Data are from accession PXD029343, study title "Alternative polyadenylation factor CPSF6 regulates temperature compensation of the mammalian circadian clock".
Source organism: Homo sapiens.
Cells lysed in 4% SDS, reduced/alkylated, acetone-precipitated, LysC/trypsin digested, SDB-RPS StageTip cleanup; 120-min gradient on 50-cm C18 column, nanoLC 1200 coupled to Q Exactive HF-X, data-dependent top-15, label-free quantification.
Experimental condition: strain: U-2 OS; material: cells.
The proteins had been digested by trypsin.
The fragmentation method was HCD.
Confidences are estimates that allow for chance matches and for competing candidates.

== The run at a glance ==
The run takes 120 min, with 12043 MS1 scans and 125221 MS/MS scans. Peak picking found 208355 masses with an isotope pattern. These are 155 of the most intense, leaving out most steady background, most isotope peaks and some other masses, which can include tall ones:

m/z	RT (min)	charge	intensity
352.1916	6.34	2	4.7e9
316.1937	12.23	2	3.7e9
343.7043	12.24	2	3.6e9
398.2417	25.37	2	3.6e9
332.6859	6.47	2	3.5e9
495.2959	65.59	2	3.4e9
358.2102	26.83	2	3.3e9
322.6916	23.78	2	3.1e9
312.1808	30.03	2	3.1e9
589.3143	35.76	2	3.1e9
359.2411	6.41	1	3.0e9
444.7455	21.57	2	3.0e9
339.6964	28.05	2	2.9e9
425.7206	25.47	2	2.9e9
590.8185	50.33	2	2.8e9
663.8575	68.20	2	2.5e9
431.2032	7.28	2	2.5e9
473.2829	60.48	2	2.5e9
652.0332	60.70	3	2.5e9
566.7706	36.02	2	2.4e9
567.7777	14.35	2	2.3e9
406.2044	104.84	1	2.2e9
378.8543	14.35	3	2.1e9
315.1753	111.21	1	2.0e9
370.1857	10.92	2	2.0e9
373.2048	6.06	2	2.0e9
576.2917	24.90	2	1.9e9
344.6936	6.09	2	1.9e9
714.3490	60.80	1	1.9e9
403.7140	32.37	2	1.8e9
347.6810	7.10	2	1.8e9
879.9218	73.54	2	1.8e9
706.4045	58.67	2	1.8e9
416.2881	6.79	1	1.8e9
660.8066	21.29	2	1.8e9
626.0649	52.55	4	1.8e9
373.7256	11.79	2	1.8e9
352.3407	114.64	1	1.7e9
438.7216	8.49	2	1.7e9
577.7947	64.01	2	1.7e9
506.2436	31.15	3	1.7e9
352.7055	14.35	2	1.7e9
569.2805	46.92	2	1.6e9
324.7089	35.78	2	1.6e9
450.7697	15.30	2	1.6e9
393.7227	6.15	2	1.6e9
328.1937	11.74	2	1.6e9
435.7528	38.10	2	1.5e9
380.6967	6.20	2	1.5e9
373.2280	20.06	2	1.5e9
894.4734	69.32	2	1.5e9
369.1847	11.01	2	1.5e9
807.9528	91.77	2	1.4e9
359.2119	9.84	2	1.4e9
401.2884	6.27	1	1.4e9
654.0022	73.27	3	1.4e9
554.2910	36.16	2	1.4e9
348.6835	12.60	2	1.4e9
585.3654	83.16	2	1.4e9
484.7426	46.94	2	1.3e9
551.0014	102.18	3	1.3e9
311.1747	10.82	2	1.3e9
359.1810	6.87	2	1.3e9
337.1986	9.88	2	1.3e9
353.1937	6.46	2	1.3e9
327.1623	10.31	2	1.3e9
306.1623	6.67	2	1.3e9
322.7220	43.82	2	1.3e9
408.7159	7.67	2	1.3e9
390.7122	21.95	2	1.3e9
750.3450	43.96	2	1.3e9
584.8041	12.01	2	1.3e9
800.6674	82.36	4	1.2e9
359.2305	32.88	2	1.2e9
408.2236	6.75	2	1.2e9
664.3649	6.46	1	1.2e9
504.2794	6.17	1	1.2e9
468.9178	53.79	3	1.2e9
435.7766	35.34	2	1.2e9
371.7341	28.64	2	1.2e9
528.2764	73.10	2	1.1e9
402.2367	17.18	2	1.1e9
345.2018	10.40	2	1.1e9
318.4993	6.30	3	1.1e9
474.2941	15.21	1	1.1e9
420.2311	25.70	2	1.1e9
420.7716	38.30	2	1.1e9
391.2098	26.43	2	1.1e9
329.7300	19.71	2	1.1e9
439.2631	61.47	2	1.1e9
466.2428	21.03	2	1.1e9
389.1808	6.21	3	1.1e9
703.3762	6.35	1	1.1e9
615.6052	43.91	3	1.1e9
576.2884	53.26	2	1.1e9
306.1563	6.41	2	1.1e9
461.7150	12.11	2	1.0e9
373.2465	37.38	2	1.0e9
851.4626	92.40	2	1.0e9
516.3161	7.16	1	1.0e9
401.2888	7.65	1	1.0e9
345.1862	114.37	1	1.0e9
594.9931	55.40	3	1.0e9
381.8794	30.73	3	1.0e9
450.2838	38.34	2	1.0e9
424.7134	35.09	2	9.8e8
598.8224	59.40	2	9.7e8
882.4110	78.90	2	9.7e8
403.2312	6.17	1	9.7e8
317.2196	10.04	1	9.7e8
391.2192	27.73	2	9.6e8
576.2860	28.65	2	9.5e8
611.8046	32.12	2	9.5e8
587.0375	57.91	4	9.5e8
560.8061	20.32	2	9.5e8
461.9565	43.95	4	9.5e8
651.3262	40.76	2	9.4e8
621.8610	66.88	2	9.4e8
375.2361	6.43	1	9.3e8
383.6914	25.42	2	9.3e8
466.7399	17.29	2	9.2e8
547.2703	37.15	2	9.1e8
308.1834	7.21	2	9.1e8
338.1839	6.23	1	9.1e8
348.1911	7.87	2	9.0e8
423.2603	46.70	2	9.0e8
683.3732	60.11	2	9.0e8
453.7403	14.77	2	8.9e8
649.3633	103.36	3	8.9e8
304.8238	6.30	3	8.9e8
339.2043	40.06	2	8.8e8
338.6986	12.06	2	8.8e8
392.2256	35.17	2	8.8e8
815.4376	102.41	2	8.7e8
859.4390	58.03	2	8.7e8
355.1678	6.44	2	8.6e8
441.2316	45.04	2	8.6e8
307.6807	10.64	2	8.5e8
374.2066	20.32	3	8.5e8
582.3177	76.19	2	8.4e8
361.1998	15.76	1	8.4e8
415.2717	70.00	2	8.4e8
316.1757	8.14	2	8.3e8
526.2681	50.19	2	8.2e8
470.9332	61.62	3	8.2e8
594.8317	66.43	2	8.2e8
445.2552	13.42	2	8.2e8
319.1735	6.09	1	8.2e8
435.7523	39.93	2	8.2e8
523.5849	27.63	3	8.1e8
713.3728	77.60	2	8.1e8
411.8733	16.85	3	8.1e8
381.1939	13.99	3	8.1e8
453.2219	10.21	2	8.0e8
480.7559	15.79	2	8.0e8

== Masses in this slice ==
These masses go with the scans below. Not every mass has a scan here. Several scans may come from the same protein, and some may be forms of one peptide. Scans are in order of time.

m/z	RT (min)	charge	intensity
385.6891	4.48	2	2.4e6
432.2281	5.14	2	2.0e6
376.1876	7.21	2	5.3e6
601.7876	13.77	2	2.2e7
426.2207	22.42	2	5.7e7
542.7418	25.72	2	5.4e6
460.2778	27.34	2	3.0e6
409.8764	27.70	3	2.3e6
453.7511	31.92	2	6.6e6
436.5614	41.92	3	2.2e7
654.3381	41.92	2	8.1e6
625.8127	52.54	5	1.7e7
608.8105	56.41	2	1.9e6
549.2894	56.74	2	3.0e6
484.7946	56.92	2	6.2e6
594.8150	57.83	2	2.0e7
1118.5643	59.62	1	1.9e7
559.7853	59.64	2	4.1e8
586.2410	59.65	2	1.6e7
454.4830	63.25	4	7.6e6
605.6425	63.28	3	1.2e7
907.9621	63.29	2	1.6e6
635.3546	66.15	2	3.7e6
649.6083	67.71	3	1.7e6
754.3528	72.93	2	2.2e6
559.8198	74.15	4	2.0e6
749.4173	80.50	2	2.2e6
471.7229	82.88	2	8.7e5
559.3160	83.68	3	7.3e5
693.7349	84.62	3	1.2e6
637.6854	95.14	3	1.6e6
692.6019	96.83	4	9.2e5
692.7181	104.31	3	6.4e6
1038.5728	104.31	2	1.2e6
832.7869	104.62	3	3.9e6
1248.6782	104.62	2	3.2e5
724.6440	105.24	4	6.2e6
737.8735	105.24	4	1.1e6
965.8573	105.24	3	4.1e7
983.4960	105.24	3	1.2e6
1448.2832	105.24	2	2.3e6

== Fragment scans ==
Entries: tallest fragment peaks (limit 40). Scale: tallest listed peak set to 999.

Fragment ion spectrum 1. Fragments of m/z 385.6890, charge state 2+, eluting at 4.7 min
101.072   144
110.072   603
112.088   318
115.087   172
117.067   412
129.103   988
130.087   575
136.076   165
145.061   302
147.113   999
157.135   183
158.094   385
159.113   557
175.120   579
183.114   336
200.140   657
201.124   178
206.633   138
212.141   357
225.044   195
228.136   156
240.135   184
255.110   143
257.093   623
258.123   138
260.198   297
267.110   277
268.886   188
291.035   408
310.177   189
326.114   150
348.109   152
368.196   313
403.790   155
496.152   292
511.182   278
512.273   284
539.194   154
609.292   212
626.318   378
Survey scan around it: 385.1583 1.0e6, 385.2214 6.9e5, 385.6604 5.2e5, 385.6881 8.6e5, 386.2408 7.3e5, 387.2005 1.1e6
Annotated peaks: 147.113 is y1; 310.177 is y2; 512.273 is y4; 626.318 is y5; 145.061 is b2; 129.103 is y1-H2O; 130.087 is y1-NH3; 609.292 is y5-NH3; 117.067 is a2; 136.076 is Y immonium
Top hit: GSNTTYK (strong, 95%)

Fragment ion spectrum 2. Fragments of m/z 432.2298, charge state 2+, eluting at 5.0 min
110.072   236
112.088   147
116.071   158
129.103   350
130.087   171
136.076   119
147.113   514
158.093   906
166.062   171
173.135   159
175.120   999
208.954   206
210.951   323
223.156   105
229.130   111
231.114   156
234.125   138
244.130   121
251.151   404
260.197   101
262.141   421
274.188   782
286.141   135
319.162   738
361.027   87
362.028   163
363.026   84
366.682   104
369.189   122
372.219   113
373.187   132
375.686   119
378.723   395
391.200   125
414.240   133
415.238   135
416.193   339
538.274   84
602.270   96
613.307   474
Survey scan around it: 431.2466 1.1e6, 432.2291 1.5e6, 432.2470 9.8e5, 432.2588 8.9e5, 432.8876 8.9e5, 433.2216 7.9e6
Annotated peaks: 175.120 is y1; 274.188 is y2; 613.307 is y5; 375.686 is y6^2; 251.151 is b2; 158.093 is y1-NH3; 366.682 is y6-H2O^2; 223.156 is a2; 110.072 is H immonium; 112.088 is R-NH3 immonium
Top hit: LHSHDVR (strong, 95%)

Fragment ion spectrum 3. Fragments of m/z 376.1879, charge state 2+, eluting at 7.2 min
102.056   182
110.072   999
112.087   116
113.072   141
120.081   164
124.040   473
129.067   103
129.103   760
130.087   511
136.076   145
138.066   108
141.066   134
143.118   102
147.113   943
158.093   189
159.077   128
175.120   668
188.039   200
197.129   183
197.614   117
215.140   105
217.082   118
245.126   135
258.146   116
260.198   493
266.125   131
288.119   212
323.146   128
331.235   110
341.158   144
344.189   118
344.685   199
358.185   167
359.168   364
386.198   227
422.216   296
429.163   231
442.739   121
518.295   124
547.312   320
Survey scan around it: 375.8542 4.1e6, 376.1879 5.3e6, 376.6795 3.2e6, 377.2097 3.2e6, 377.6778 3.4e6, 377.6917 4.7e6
Annotated peaks: 147.113 is y1; 260.198 is y2; 331.235 is y3; 547.312 is y5; 129.103 is y1-H2O; 130.087 is y1-NH3; 141.066 is b2-CH4SO; 344.189 is precursor-CH4SO^2; 288.119 is SEA internal; 102.056 is E immonium
Top hit: GM(ox)SEALK (very strong, 98%)

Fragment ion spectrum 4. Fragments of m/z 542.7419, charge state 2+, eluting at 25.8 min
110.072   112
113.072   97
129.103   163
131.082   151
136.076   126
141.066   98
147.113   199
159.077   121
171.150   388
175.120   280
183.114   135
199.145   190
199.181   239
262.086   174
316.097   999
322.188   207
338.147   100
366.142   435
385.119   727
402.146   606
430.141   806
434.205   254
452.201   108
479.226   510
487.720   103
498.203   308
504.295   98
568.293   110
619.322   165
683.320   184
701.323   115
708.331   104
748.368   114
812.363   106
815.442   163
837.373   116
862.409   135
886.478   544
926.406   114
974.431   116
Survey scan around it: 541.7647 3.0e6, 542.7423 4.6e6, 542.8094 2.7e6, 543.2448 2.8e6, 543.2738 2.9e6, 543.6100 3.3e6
Annotated peaks: 175.120 is y1; 322.188 is y2; 568.293 is y4; 683.320 is y5; 812.363 is y6; 926.406 is y7; 159.077 is b2; 504.295 is y4-CH4SO; 619.322 is y5-CH4SO; 748.368 is y6-CH4SO; 862.409 is y7-CH4SO; 141.066 is b2-H2O; 131.082 is a2
Top hit: GTNEDM(ox)VFR (strong, 90%)

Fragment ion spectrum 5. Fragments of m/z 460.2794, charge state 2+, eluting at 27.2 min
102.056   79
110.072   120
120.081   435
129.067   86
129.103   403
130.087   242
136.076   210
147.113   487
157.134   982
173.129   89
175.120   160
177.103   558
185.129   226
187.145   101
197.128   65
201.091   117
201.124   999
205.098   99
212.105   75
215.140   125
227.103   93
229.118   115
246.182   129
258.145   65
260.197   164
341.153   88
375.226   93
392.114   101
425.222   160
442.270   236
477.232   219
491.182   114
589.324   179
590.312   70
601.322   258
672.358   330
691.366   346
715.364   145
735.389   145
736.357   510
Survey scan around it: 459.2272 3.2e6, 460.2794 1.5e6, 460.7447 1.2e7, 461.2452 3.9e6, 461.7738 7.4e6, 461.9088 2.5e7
Annotated peaks: 147.113 is y1; 260.197 is y2; 442.270 is b4; 589.324 is b5; 129.103 is y1-H2O; 130.087 is y1-NH3
Top hit: TRALM(ox)ALK (strong, 85%); something else (very weak, 15%)

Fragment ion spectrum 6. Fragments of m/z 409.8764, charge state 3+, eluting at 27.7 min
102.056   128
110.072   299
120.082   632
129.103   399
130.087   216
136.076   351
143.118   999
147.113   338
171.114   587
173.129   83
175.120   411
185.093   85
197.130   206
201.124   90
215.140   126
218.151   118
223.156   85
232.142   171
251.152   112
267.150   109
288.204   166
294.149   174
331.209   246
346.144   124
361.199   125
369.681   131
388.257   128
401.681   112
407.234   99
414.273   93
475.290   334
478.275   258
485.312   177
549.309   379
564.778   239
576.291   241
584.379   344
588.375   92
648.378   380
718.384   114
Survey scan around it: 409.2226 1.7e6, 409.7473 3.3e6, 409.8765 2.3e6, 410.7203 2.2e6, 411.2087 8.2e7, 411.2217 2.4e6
Annotated peaks: 175.120 is y1; 232.142 is y2; 331.209 is y3; 478.275 is y4; 564.778 is y9^2; 120.082 is F immonium; 136.076 is Y immonium
Top hit: VYRDDTFVGR (very strong, 99%)

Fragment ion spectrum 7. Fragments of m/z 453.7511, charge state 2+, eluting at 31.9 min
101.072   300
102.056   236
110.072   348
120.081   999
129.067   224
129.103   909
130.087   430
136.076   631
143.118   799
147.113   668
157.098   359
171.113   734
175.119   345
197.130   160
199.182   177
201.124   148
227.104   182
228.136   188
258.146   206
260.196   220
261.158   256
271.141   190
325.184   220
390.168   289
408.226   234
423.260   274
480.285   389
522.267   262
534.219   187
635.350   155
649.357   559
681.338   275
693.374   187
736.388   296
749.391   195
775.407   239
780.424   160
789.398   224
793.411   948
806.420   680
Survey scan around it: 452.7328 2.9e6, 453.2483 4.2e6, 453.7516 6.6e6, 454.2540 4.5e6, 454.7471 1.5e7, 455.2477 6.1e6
Annotated peaks: 147.113 is y1; 260.196 is y2; 423.260 is y3; 649.357 is y5; 325.184 is y5^2; 736.388 is y6; 793.411 is y7; 171.113 is b2; 258.146 is b3; 129.103 is y1-H2O; 130.087 is y1-NH3; 775.407 is y7-H2O; 143.118 is a2; 227.104 is PE internal; 390.168 is PEY internal; 102.056 is E immonium; 136.076 is Y immonium
Top hit: IGSPEYIK (very strong, 99%)

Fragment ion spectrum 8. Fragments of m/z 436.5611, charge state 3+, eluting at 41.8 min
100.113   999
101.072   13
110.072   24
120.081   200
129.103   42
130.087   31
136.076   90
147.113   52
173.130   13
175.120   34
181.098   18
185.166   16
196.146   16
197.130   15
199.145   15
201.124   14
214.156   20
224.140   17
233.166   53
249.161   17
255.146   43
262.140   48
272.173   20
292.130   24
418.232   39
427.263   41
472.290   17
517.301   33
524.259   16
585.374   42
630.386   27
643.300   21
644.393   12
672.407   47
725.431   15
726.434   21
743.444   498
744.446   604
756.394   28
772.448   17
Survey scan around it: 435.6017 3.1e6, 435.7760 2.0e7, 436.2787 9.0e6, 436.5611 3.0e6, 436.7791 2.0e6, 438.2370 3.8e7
Annotated peaks: 147.113 is y1; 643.300 is y5; 756.394 is y6; 524.259 is y8^2; 129.103 is y1-H2O; 130.087 is y1-NH3; 233.166 is a2; 101.072 is Q immonium; 110.072 is H immonium; 120.081 is F immonium; 136.076 is Y immonium
Top hit: FLYQLHETEK (strong, 90%)

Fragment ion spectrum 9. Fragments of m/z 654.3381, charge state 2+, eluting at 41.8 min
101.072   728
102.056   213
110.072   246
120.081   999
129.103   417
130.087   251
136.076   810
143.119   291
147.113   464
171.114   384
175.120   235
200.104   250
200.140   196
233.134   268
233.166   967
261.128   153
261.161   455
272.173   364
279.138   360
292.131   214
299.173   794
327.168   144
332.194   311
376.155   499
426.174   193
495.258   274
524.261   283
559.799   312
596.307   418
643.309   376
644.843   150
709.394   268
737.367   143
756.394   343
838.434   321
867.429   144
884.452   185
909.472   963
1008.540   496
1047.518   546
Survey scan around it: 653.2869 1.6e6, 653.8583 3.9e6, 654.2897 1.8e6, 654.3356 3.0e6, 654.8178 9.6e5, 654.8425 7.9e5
Same neutral mass as scan 8, at another charge and at about the same time. The peaks in common include scan 8's y1, y5, y6 and y8^2.
Annotated peaks: 147.113 is y1; 643.309 is y5; 756.394 is y6; 884.452 is y7; 1047.518 is y8; 524.261 is y8^2; 261.161 is b2; 129.103 is y1-H2O; 130.087 is y1-NH3; 867.429 is y7-NH3; 233.166 is a2; 101.072 is Q immonium; 102.056 is E immonium; 110.072 is H immonium; 120.081 is F immonium; 136.076 is Y immonium
Top hit: FLYQLHETEK (very strong, 99%)
Likely interfering peptide: VAQVAEITYGQK, charge 2, m/z 653.86; its peaks: 171.114 is b2; 299.173 is b3; 332.194 is y3; 495.258 is y4; 596.307 is y5; 709.394 is y6; 838.434 is y7; 909.472 is y8; 1008.540 is y9

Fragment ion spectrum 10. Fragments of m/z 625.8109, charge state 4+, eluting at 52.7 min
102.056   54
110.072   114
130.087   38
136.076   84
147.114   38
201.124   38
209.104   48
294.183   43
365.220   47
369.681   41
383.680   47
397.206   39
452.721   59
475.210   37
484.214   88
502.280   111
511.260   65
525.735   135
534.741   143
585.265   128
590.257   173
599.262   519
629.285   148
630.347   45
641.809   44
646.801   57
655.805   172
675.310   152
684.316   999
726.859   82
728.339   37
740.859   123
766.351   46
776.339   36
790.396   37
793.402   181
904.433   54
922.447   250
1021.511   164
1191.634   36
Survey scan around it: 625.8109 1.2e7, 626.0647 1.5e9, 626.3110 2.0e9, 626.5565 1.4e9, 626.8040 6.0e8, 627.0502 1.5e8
Annotated peaks: no assignments
Top hit: unassigned

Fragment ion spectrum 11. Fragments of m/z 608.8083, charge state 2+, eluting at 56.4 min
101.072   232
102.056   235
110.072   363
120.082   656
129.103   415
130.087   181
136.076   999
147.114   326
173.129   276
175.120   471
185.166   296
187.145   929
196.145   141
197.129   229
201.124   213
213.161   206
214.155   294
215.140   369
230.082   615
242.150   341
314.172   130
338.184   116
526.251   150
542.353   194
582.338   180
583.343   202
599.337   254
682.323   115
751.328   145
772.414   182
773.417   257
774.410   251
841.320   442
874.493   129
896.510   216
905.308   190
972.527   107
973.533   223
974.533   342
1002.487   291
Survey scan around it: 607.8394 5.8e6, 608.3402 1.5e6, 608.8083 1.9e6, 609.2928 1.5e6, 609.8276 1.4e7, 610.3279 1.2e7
Annotated peaks: 147.114 is y1; 526.251 is y4; 1002.487 is y8; 215.140 is b2; 129.103 is y1-H2O; 130.087 is y1-NH3; 197.129 is b2-H2O; 774.410 is b7-H2O; 187.145 is a2; 314.172 is LAE internal; 102.056 is E immonium; 136.076 is Y immonium
Top hit: TLAELYTYDK (strong, 90%)

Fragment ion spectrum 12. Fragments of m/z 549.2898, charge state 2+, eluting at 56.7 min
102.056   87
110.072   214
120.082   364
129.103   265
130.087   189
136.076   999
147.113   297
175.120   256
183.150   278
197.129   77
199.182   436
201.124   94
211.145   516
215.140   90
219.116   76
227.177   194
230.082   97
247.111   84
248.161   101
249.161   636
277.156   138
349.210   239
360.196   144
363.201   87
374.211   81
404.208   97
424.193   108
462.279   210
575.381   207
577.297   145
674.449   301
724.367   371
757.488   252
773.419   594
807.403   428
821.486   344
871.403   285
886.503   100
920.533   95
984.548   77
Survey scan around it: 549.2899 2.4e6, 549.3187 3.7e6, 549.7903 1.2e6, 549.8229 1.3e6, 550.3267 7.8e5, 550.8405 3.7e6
Annotated peaks: 175.120 is y1; 363.201 is y3; 577.297 is y5; 724.367 is y6; 871.403 is y7; 227.177 is b2; 374.211 is b3; 807.403 is y7-CH4SO; 199.182 is a2; 120.082 is F immonium
Top hit: IIM(ox)FDVTSR (very strong, 99%)

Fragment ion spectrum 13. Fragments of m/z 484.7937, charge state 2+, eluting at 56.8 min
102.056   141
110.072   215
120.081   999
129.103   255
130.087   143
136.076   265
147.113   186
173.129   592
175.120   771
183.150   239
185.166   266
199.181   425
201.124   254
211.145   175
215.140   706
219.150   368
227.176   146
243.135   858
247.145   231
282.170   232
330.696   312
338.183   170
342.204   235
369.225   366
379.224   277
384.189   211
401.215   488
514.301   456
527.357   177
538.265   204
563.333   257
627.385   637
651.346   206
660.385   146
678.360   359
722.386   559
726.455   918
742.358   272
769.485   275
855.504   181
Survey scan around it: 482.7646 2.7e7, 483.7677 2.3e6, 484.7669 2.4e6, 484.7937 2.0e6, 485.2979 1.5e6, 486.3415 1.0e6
Annotated peaks: 175.120 is y1; 401.215 is y3; 514.301 is y4; 627.385 is y5; 726.455 is y6; 855.504 is y7; 243.135 is b2; 342.204 is b3; 384.189 is y3-NH3; 215.140 is a2; 102.056 is E immonium
Top hit: LEVIIPER (very strong, 99%)

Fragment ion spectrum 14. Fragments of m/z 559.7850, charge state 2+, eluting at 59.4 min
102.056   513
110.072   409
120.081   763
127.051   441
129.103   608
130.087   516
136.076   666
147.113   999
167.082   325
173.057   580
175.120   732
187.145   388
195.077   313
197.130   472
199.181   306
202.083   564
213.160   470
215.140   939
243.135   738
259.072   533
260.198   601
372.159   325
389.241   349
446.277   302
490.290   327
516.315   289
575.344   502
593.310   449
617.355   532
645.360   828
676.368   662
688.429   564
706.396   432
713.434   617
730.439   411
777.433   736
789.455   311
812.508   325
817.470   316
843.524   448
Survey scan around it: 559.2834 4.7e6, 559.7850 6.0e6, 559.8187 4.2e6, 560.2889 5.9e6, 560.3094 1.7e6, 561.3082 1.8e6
Annotated peaks: 147.113 is y1; 260.198 is y2; 575.344 is y5; 688.429 is y6; 817.470 is y7; 173.057 is b2; 129.103 is y1-H2O; 130.087 is y1-NH3; 102.056 is E immonium
Top hit: GDEELDSLIK (very strong, 99%)

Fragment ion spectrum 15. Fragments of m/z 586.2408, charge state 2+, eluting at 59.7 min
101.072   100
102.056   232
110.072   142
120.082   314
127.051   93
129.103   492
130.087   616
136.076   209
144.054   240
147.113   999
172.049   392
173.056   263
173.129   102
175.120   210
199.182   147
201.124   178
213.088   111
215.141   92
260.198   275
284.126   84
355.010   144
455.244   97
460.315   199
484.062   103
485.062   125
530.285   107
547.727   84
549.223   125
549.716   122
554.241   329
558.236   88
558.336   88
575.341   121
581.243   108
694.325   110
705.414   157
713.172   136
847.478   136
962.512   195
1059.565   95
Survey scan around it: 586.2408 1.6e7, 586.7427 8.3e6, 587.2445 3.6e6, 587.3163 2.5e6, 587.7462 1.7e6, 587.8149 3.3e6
Compared with scan 14, the neutral mass is about 52.91 Da heavier. The peaks in common include that scan's b2, y1, y2 and y5.
Annotated peaks: 147.113 is y1; 260.198 is y2; 460.315 is y4; 575.341 is y5; 173.056 is b2; 355.010 is b3; 129.103 is y1-H2O; 130.087 is y1-NH3; 102.056 is E immonium
Top hit: GDEELDSLIK, carrying an iron(III) ion in place of three protons (+52.911 Da) at an undetermined site (strong, 90%)

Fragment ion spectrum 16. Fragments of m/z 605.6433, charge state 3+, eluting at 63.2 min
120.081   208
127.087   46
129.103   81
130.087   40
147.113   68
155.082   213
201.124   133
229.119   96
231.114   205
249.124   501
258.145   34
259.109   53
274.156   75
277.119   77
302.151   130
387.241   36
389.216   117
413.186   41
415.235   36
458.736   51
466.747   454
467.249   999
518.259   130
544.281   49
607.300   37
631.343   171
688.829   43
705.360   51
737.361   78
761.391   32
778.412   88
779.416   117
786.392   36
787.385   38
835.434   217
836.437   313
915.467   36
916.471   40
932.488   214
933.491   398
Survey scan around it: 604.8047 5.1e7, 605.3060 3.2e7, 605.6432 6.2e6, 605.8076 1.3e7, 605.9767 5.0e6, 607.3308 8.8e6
Annotated peaks: 413.186 is y7^2; 607.300 is y11^2; 688.829 is y12^2; 737.361 is y13^2; 229.119 is b2; 705.360 is y13-CH4SO^2; 201.124 is a2; 120.081 is F immonium
Top hit: DLLPYGFAIHHAGM(ox)TR (strong, 90%)
Likely interfering peptide: EFPGFLENQK, charge 2, m/z 604.80; its peaks: 147.113 is y1; 277.119 is b2; 389.216 is y3; 518.259 is y4; 631.343 is y5; 778.412 is y6; 835.434 is y7; 932.488 is y8

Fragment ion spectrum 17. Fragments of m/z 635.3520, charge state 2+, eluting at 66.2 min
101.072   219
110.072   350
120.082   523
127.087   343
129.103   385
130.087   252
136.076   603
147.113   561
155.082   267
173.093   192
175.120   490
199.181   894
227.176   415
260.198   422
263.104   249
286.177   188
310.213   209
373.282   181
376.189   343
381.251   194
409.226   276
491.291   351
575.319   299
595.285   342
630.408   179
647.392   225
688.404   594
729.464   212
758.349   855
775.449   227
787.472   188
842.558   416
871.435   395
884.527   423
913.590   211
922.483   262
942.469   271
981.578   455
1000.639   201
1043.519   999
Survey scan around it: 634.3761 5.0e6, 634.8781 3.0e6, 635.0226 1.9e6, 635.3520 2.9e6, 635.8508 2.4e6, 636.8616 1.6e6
Annotated peaks: 175.120 is y1; 409.226 is y3; 595.285 is y5; 758.349 is y6; 871.435 is y7; 942.469 is y8; 1043.519 is y9; 227.176 is b2; 310.213 is b3-H2O; 381.251 is b4-H2O; 199.181 is a2; 155.082 is TA-H2O internal; 173.093 is TA internal; 286.177 is ITA internal; 136.076 is Y immonium
Top hit: LITAIYADYAR (very strong, 99%)
Likely interfering peptide: SPLHLVQM(ox)PPVIVETAR, charge 3, m/z 635.03; its peaks: 575.319 is y5; 647.392 is b6; 688.404 is y6; 775.449 is b7; 787.472 is y7; 884.527 is y8; 922.483 is b8; 981.578 is y9

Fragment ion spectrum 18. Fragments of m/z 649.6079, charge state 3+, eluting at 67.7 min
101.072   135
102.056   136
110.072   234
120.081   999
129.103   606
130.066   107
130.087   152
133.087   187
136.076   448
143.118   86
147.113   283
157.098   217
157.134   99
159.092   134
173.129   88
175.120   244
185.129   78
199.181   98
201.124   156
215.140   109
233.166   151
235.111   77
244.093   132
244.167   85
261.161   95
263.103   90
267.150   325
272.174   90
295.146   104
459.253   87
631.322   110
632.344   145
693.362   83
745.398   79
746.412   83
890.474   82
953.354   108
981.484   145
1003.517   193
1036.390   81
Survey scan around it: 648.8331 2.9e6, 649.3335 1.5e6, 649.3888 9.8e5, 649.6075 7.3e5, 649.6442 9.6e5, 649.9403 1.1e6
Annotated peaks: 175.120 is y1; 953.354 is y7; 157.098 is b2; 1036.390 is y8-CH4SO; 129.103 is a2; 102.056 is E immonium; 120.081 is F immonium
Top hit: GVESVFDIM(ox)EM(ox)EDEER (weak, 60%); something else (weak, 40%)

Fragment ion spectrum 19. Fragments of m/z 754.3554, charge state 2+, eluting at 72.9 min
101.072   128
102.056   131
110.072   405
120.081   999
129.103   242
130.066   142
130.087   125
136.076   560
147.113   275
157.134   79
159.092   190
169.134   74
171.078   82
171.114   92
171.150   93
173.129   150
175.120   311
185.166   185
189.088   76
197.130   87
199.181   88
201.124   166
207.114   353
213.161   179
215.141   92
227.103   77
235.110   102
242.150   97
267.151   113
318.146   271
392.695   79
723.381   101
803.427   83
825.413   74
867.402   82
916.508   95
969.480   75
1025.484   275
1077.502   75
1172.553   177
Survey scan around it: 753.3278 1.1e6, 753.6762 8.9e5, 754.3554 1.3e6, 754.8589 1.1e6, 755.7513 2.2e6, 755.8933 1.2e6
Annotated peaks: 147.113 is y1; 1025.484 is y9; 1172.553 is y10; 189.088 is b2; 129.103 is y1-H2O; 130.087 is y1-NH3; 171.078 is b2-H2O; 318.146 is b3-H2O; 102.056 is E immonium; 120.081 is F immonium
Top hit: STFFGTSDEFIEK (strong, 90%)

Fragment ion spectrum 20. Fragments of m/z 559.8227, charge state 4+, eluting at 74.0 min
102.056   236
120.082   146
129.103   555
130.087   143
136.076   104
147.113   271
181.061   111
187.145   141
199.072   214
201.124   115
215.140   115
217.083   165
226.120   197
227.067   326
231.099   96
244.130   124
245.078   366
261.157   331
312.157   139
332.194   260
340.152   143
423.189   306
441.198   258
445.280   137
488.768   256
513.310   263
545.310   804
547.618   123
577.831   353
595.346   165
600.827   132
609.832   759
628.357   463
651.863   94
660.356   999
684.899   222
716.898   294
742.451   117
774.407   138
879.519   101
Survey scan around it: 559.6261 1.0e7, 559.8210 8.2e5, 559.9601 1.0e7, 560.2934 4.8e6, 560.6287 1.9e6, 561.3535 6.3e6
Annotated peaks: 742.451 is y7; 879.519 is y8; 595.346 is y12^2; 774.407 is b16-H2O^2; 102.056 is E immonium
Top hit: LVHAALAEELGGPVHALAIQAR (weak, 60%); something else (weak, 40%)

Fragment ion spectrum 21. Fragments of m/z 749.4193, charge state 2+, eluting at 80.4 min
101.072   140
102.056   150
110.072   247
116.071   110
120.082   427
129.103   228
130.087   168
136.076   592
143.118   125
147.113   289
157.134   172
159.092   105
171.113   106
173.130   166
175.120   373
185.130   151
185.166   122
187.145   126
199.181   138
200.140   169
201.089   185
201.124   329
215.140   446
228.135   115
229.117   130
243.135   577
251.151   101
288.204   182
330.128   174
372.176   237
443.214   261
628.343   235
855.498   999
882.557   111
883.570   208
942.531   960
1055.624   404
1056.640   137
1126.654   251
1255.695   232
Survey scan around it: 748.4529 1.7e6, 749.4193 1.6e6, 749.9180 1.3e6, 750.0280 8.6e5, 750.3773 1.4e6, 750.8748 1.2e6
Annotated peaks: 175.120 is y1; 288.204 is y2; 855.498 is y7; 942.531 is y8; 1055.624 is y9; 1126.654 is y10; 1255.695 is y11; 243.135 is b2; 372.176 is b3; 443.214 is b4; 215.140 is a2; 157.134 is AL-CO internal; 173.130 is LS-CO internal; 185.130 is AL internal; 201.089 is EA internal; 201.124 is LS internal; 229.117 is EV internal; 330.128 is EEA internal; 102.056 is E immonium
Top hit: LEEALSPEVLELR (very strong, 99%)

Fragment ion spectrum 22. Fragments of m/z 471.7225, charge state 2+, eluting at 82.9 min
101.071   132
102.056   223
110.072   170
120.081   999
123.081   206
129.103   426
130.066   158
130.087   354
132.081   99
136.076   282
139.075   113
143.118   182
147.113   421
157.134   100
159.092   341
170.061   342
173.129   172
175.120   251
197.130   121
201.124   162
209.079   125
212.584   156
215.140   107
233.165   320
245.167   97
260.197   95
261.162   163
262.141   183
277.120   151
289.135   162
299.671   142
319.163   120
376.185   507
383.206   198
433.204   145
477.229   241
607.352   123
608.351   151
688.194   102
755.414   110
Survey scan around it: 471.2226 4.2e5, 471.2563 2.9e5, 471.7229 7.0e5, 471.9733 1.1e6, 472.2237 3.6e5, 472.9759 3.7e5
Annotated peaks: 147.113 is y1; 262.141 is y2; 319.163 is y3; 376.185 is y4; 433.204 is y5; 129.103 is y1-H2O; 130.087 is y1-NH3; 102.056 is E immonium; 110.072 is H immonium
Top hit: KHEDGGGDK (very strong, 98%)

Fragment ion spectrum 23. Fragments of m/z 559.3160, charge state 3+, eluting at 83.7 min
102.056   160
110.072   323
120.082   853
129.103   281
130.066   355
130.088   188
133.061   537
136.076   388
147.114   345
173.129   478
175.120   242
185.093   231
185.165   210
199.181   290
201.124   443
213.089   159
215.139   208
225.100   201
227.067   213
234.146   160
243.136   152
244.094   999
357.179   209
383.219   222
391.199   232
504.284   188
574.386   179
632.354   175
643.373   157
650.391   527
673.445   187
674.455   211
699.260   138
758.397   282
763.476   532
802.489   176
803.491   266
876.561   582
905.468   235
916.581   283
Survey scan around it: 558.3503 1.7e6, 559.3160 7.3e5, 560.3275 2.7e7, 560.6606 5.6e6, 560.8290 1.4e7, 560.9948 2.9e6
Annotated peaks: 147.114 is y1; 234.146 is y2; 632.354 is y10^2; 213.089 is b2; 129.103 is y1-H2O; 130.088 is y1-NH3; 185.093 is a2; 110.072 is H immonium; 136.076 is Y immonium
Top hit: DPSLVYQHLLYLSK (weak, 60%); TGEITASSNKSLNLLK (very weak, 5%); something else (very weak, 35%)
More than one peptide fits the precursor and some of the fragments.

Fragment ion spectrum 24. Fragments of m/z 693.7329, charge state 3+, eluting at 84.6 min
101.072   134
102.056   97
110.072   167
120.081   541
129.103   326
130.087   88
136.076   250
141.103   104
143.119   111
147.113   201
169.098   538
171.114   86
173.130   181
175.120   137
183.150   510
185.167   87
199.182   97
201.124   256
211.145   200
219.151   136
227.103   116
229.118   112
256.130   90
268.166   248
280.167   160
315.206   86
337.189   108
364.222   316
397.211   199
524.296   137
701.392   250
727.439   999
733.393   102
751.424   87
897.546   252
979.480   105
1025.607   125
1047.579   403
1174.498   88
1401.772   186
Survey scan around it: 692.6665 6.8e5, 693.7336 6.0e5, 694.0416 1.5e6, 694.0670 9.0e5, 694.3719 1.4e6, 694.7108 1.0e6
Annotated peaks: 147.113 is y1; 315.206 is y3; 1047.579 is y9; 524.296 is y9^2; 1401.772 is y13; 701.392 is y13^2; 201.124 is b2; 129.103 is y1-H2O; 130.087 is y1-NH3; 280.167 is b3-H2O; 173.130 is a2; 256.130 is PAS internal; 268.166 is PAV internal; 101.072 is Q immonium; 110.072 is H immonium
Top hit: LSPIPAVPASVPLQAWHPAK (strong, 90%)

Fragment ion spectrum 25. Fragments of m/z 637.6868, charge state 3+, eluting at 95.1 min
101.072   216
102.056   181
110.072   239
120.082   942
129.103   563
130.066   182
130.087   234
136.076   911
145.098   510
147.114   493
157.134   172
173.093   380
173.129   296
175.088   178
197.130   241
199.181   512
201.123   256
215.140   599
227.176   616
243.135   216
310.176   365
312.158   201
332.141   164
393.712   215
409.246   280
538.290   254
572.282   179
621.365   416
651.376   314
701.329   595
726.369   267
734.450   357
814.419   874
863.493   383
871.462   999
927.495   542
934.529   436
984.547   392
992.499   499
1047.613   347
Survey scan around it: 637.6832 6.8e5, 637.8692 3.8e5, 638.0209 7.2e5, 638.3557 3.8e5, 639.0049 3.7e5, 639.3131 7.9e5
Annotated peaks: 147.114 is y1; 409.246 is y3; 538.290 is y4; 651.376 is y5; 871.462 is y7; 984.547 is y8; 173.093 is b2; 572.282 is b5; 701.329 is b6; 814.419 is b7; 927.495 is b8; 129.103 is y1-H2O; 130.087 is y1-NH3; 145.098 is a2; 199.181 is IL-CO internal; 215.140 is EI-CO internal; 227.176 is IL internal; 243.135 is EI internal; 102.056 is E immonium; 110.072 is H immonium; 136.076 is Y immonium
Top hit: TAVYHEILIGYLEYVK (very strong, 99%)

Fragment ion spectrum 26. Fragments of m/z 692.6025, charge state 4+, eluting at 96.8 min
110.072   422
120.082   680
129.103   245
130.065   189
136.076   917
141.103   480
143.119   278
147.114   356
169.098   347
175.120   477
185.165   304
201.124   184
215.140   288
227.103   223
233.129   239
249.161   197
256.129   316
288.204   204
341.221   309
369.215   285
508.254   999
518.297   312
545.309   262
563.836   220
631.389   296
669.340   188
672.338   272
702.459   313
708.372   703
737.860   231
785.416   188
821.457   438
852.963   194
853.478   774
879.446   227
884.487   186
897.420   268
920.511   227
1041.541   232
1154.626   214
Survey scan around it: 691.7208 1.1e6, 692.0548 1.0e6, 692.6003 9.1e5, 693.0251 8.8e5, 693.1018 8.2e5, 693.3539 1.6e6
Annotated peaks: 147.114 is y1; 737.860 is y11^2; 879.446 is y14^2; 508.254 is b4; 897.420 is b7; 129.103 is y1-H2O; 110.072 is H immonium; 136.076 is Y immonium
Top hit: HEIQPYEIALVHWENEELNYIK (weak, 60%); something else (weak, 40%)
Likely interfering peptide: TGPLPPGPPPEIVIYQELR, charge 3, m/z 691.72; its peaks: 175.120 is y1; 256.129 is b3; 288.204 is y2; 369.215 is b4; 545.309 is y4; 708.372 is y5; 821.457 is y6

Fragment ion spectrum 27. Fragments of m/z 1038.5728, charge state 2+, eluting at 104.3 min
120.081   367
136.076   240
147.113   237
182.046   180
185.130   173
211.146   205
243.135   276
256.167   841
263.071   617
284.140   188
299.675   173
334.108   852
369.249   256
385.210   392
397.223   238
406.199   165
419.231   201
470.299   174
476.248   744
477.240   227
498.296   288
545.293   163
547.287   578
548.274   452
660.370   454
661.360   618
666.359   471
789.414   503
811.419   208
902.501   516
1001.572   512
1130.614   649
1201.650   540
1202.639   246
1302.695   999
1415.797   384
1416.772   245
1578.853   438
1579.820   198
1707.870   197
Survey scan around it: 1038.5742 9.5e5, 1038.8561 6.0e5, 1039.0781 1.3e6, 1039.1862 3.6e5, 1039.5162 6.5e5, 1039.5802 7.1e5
Annotated peaks: 147.113 is y1; 419.231 is y4; 476.248 is y5; 547.287 is y6; 660.370 is y7; 789.414 is y8; 902.501 is y9; 1001.572 is y10; 1130.614 is y11; 1201.650 is y12; 1302.695 is y13; 1415.797 is y14; 1578.853 is y15; 1707.870 is y16; 256.167 is b3; 369.249 is b4; 498.296 is b5; 661.360 is b6; 1416.772 is b13; 470.299 is a5; 185.130 is AI internal; 243.135 is LE internal; 406.199 is LEY internal; 136.076 is Y immonium
Top hit: AAILEYLTAEVLELAGNASK (very strong, 99%)

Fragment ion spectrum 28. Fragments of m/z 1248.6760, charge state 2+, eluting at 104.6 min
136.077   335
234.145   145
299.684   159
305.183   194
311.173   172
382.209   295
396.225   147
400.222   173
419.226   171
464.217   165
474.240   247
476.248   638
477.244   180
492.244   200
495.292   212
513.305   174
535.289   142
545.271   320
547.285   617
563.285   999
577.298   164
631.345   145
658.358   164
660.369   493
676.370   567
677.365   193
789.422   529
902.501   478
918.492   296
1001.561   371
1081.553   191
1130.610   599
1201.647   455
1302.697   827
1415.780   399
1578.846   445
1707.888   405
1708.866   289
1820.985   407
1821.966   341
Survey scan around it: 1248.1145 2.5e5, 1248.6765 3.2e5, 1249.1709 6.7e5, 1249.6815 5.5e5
Compared with scan 27, the neutral mass is about 420.21 Da heavier. Recurring here: that scan's y8, y9, y10, y11, y12, y13, y14 and y15. Shifted by that mass: that scan's b3 to 676.370 (b7 here), b5 to 918.492 (b9 here), b6 to 1081.553 (b10 here).
Annotated peaks: 234.145 is y2; 305.183 is y3; 419.226 is y4; 476.248 is y5; 547.285 is y6; 660.369 is y7; 789.422 is y8; 902.501 is y9; 1001.561 is y10; 1130.610 is y11; 1201.647 is y12; 1302.697 is y13; 1415.780 is y14; 1578.846 is y15; 1820.985 is y17; 492.244 is b5; 563.285 is b6; 676.370 is b7; 918.492 is b9; 1081.553 is b10; 474.240 is b5-H2O; 545.271 is b6-H2O; 658.358 is b7-H2O; 535.289 is a6; 136.077 is Y immonium
Top hit: AVYSAAILEYLTAEVLELAGNASK (very strong, 99%)

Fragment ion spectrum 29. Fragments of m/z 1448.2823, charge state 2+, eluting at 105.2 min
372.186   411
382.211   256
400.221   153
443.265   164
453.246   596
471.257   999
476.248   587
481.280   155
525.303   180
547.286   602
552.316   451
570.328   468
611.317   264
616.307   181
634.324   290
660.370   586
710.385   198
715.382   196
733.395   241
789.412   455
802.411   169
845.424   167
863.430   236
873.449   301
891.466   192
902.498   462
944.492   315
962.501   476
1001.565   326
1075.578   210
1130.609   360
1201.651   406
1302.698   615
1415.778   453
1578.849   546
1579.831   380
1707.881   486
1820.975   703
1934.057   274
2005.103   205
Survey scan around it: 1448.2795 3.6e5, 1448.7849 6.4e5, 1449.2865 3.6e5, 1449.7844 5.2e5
Compared with scan 28, this peptide measures about 399.21 Da heavier. Shared peaks include scan 28's y9, y10, y11, y12, y13, y14, y15 and y17. Moved by the same mass: scan 28's b5 to 891.466 (b10 here), b6 to 962.501 (b11 here), b7 to 1075.578 (b12 here).
Annotated peaks: 476.248 is y5; 547.286 is y6; 660.370 is y7; 789.412 is y8; 902.498 is y9; 1001.565 is y10; 1130.609 is y11; 1201.651 is y12; 1302.698 is y13; 1415.778 is y14; 1578.849 is y15; 1707.881 is y16; 1820.975 is y17; 1934.057 is y18; 2005.103 is y19; 400.221 is b5; 471.257 is b6; 570.328 is b7; 733.395 is b8; 891.466 is b10; 962.501 is b11; 1075.578 is b12; 382.211 is b5-H2O; 453.246 is b6-H2O; 552.316 is b7-H2O; 715.382 is b8-H2O; 802.411 is b9-H2O; 873.449 is b10-H2O; 944.492 is b11-H2O; 443.265 is a6
Top hit: VGATAAVYSAAILEYLTAEVLELAGNASK (very strong, 99%)

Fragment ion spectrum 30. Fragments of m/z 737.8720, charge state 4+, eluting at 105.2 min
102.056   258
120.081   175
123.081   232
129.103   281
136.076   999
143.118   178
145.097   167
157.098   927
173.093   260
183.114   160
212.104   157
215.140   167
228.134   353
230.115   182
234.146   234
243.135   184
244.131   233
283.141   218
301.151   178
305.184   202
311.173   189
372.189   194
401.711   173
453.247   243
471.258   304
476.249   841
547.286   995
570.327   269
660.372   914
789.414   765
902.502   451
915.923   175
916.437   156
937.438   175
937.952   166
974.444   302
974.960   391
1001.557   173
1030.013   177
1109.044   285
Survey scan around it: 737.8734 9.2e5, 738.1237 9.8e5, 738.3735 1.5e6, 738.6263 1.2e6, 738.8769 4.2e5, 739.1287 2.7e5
Annotated peaks: 234.146 is y2; 305.184 is y3; 476.249 is y5; 547.286 is y6; 660.372 is y7; 789.414 is y8; 902.502 is y9; 937.438 is y17^2; 157.098 is b2; 228.134 is b3; 471.258 is b6; 570.327 is b7; 230.115 is y5-NH3^2; 311.173 is b4-H2O; 453.247 is b6-H2O; 129.103 is a2; 145.097 is AT-CO internal; 173.093 is AT internal; 215.140 is LT internal; 243.135 is LE internal; 244.131 is ATA internal; 301.151 is GATA internal; 102.056 is E immonium; 136.076 is Y immonium
Top hit: VGATAAVYSAAILEYLTAEVLELAGNASK, carrying an iron(III) ion in place of three protons (+52.911 Da) at an undetermined site (weak, 40%); something else (weak, 60%)

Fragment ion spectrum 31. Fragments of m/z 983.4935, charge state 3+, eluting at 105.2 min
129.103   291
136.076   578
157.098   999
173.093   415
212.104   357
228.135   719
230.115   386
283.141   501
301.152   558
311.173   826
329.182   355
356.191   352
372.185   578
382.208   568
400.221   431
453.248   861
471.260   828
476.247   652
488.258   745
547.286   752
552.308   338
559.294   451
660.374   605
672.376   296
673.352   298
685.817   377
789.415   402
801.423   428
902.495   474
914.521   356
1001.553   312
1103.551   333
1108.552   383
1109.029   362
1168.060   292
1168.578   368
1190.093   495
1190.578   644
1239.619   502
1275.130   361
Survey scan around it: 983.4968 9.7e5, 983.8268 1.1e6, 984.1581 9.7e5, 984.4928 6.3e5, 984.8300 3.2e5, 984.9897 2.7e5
Annotated peaks: 476.247 is y5; 547.286 is y6; 660.374 is y7; 789.415 is y8; 902.495 is y9; 1001.553 is y10; 1108.552 is y21^2; 1190.093 is y22^2; 1239.619 is y23^2; 1275.130 is y24^2; 157.098 is b2; 228.135 is b3; 329.182 is b4; 400.221 is b5; 471.260 is b6; 230.115 is y5-NH3^2; 311.173 is b4-H2O; 382.208 is b5-H2O; 453.248 is b6-H2O; 552.308 is b7-H2O; 129.103 is a2; 173.093 is AT internal; 301.152 is GATA internal; 136.076 is Y immonium
Top hit: VGATAAVYSAAILEYLTAEVLELAGNASK, carrying an iron(III) ion in place of three protons (+52.911 Da) at an undetermined site (weak, 40%); something else (weak, 60%)

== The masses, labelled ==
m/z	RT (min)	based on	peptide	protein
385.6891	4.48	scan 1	GSNTTYK	AAMDC
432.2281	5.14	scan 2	LHSHDVR	SDF2
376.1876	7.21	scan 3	GM(ox)SEALK	AAMDC
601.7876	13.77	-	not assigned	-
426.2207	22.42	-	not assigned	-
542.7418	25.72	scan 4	GTNEDM(ox)VFR	EDIL3
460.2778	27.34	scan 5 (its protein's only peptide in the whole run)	TRALM(ox)ALK	TCIM (rests on one peptide)
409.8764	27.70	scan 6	VYRDDTFVGR	NHSL3
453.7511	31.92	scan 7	IGSPEYIK	EDIL3
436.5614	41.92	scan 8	FLYQLHETEK	SNRNP200
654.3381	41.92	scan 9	FLYQLHETEK	SNRNP200
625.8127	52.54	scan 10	not assigned	-
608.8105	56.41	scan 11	TLAELYTYDK	VPS41
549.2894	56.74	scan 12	IIM(ox)FDVTSR	RAN
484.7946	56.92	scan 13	LEVIIPER	UBE2T
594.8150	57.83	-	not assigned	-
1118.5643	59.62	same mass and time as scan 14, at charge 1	GDEELDSLIK	H2AZ1 (or a close relative)
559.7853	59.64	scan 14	GDEELDSLIK	H2AZ1 (or a close relative)
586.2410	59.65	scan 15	GDEELDSLIK and an iron(III) ion in place of three protons (+52.911 Da), position not fixed by the fragments	H2AZ1 (or a close relative)
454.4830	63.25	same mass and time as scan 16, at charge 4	DLLPYGFAIHHAGM(ox)TR	SNRNP200
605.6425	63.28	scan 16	DLLPYGFAIHHAGM(ox)TR	SNRNP200
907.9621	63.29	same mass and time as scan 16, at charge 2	DLLPYGFAIHHAGM(ox)TR	SNRNP200
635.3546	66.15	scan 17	LITAIYADYAR	WDR11
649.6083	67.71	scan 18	GVESVFDIM(ox)EM(ox)EDEER (uncertain)	SNRNP200, if the peptide is right
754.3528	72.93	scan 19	STFFGTSDEFIEK	SNX11
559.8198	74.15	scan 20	LVHAALAEELGGPVHALAIQAR (uncertain)	BOLA1, if the peptide is right
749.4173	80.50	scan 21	LEEALSPEVLELR	BOLA1
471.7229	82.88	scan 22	KHEDGGGDK	SPAG1
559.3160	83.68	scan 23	DPSLVYQHLLYLSK (uncertain)	SPAG1, if the peptide is right
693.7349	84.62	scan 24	LSPIPAVPASVPLQAWHPAK	SPAG1
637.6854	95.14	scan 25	TAVYHEILIGYLEYVK	EP300 (or a close relative)
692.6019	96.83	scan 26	HEIQPYEIALVHWENEELNYIK (uncertain)	RMND1, if the peptide is right
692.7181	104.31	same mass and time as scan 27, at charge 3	AAILEYLTAEVLELAGNASK	H2AZ1 (or a close relative)
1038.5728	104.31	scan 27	AAILEYLTAEVLELAGNASK	H2AZ1 (or a close relative)
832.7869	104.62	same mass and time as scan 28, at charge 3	AVYSAAILEYLTAEVLELAGNASK	H2AZ1 (or a close relative)
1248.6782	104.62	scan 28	AVYSAAILEYLTAEVLELAGNASK	H2AZ1 (or a close relative)
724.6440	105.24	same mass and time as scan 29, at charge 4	VGATAAVYSAAILEYLTAEVLELAGNASK	H2AZ1 (or a close relative)
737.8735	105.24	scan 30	VGATAAVYSAAILEYLTAEVLELAGNASK, carrying an iron(III) ion in place of three protons (+52.911 Da) at an undetermined site (only a guess)	H2AZ1 (or a close relative), if the peptide is right
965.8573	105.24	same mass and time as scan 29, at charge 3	VGATAAVYSAAILEYLTAEVLELAGNASK	H2AZ1 (or a close relative)
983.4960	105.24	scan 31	VGATAAVYSAAILEYLTAEVLELAGNASK with an iron(III) ion in place of three protons (+52.911 Da) (unlocalised) (only a guess)	H2AZ1 (or a close relative), if the peptide is right
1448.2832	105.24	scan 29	VGATAAVYSAAILEYLTAEVLELAGNASK	H2AZ1 (or a close relative)

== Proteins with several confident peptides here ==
- Scans 1 and 3: 2 peptides of Mth938 domain-containing protein (AAMDC, Q9H7C9). These scans cover residues 18-24 and 70-76 of its 122 residues.
- Scans 4 and 7: 2 peptides of EGF-like repeat and discoidin I-like domain-containing protein 3 (EDIL3, O43854). These scans cover residues 237-244 and 264-272 of its 480 residues.
- Scans 8, 9 and 16: 2 peptides of U5 small nuclear ribonucleoprotein 200 kDa helicase (SNRNP200, O75643). These scans cover residues 359-368 and 776-791 of its 2136 residues. Scan 18 may belong here too.
- Scans 14, 15, 27, 28 and 29: 4 peptides of Histone H2A.Z (H2AZ1, P0C0S5). These scans cover residues 47-75 and 93-102 of its 128 residues. Each could also come from a close relative. Scans 30 and 31 may belong here too.
- Scans 22 and 24: 2 peptides of Sperm-associated antigen 1 (SPAG1, Q07617). These scans cover residues 357-365 and 580-599 of its 926 residues. Scan 23 may belong here too.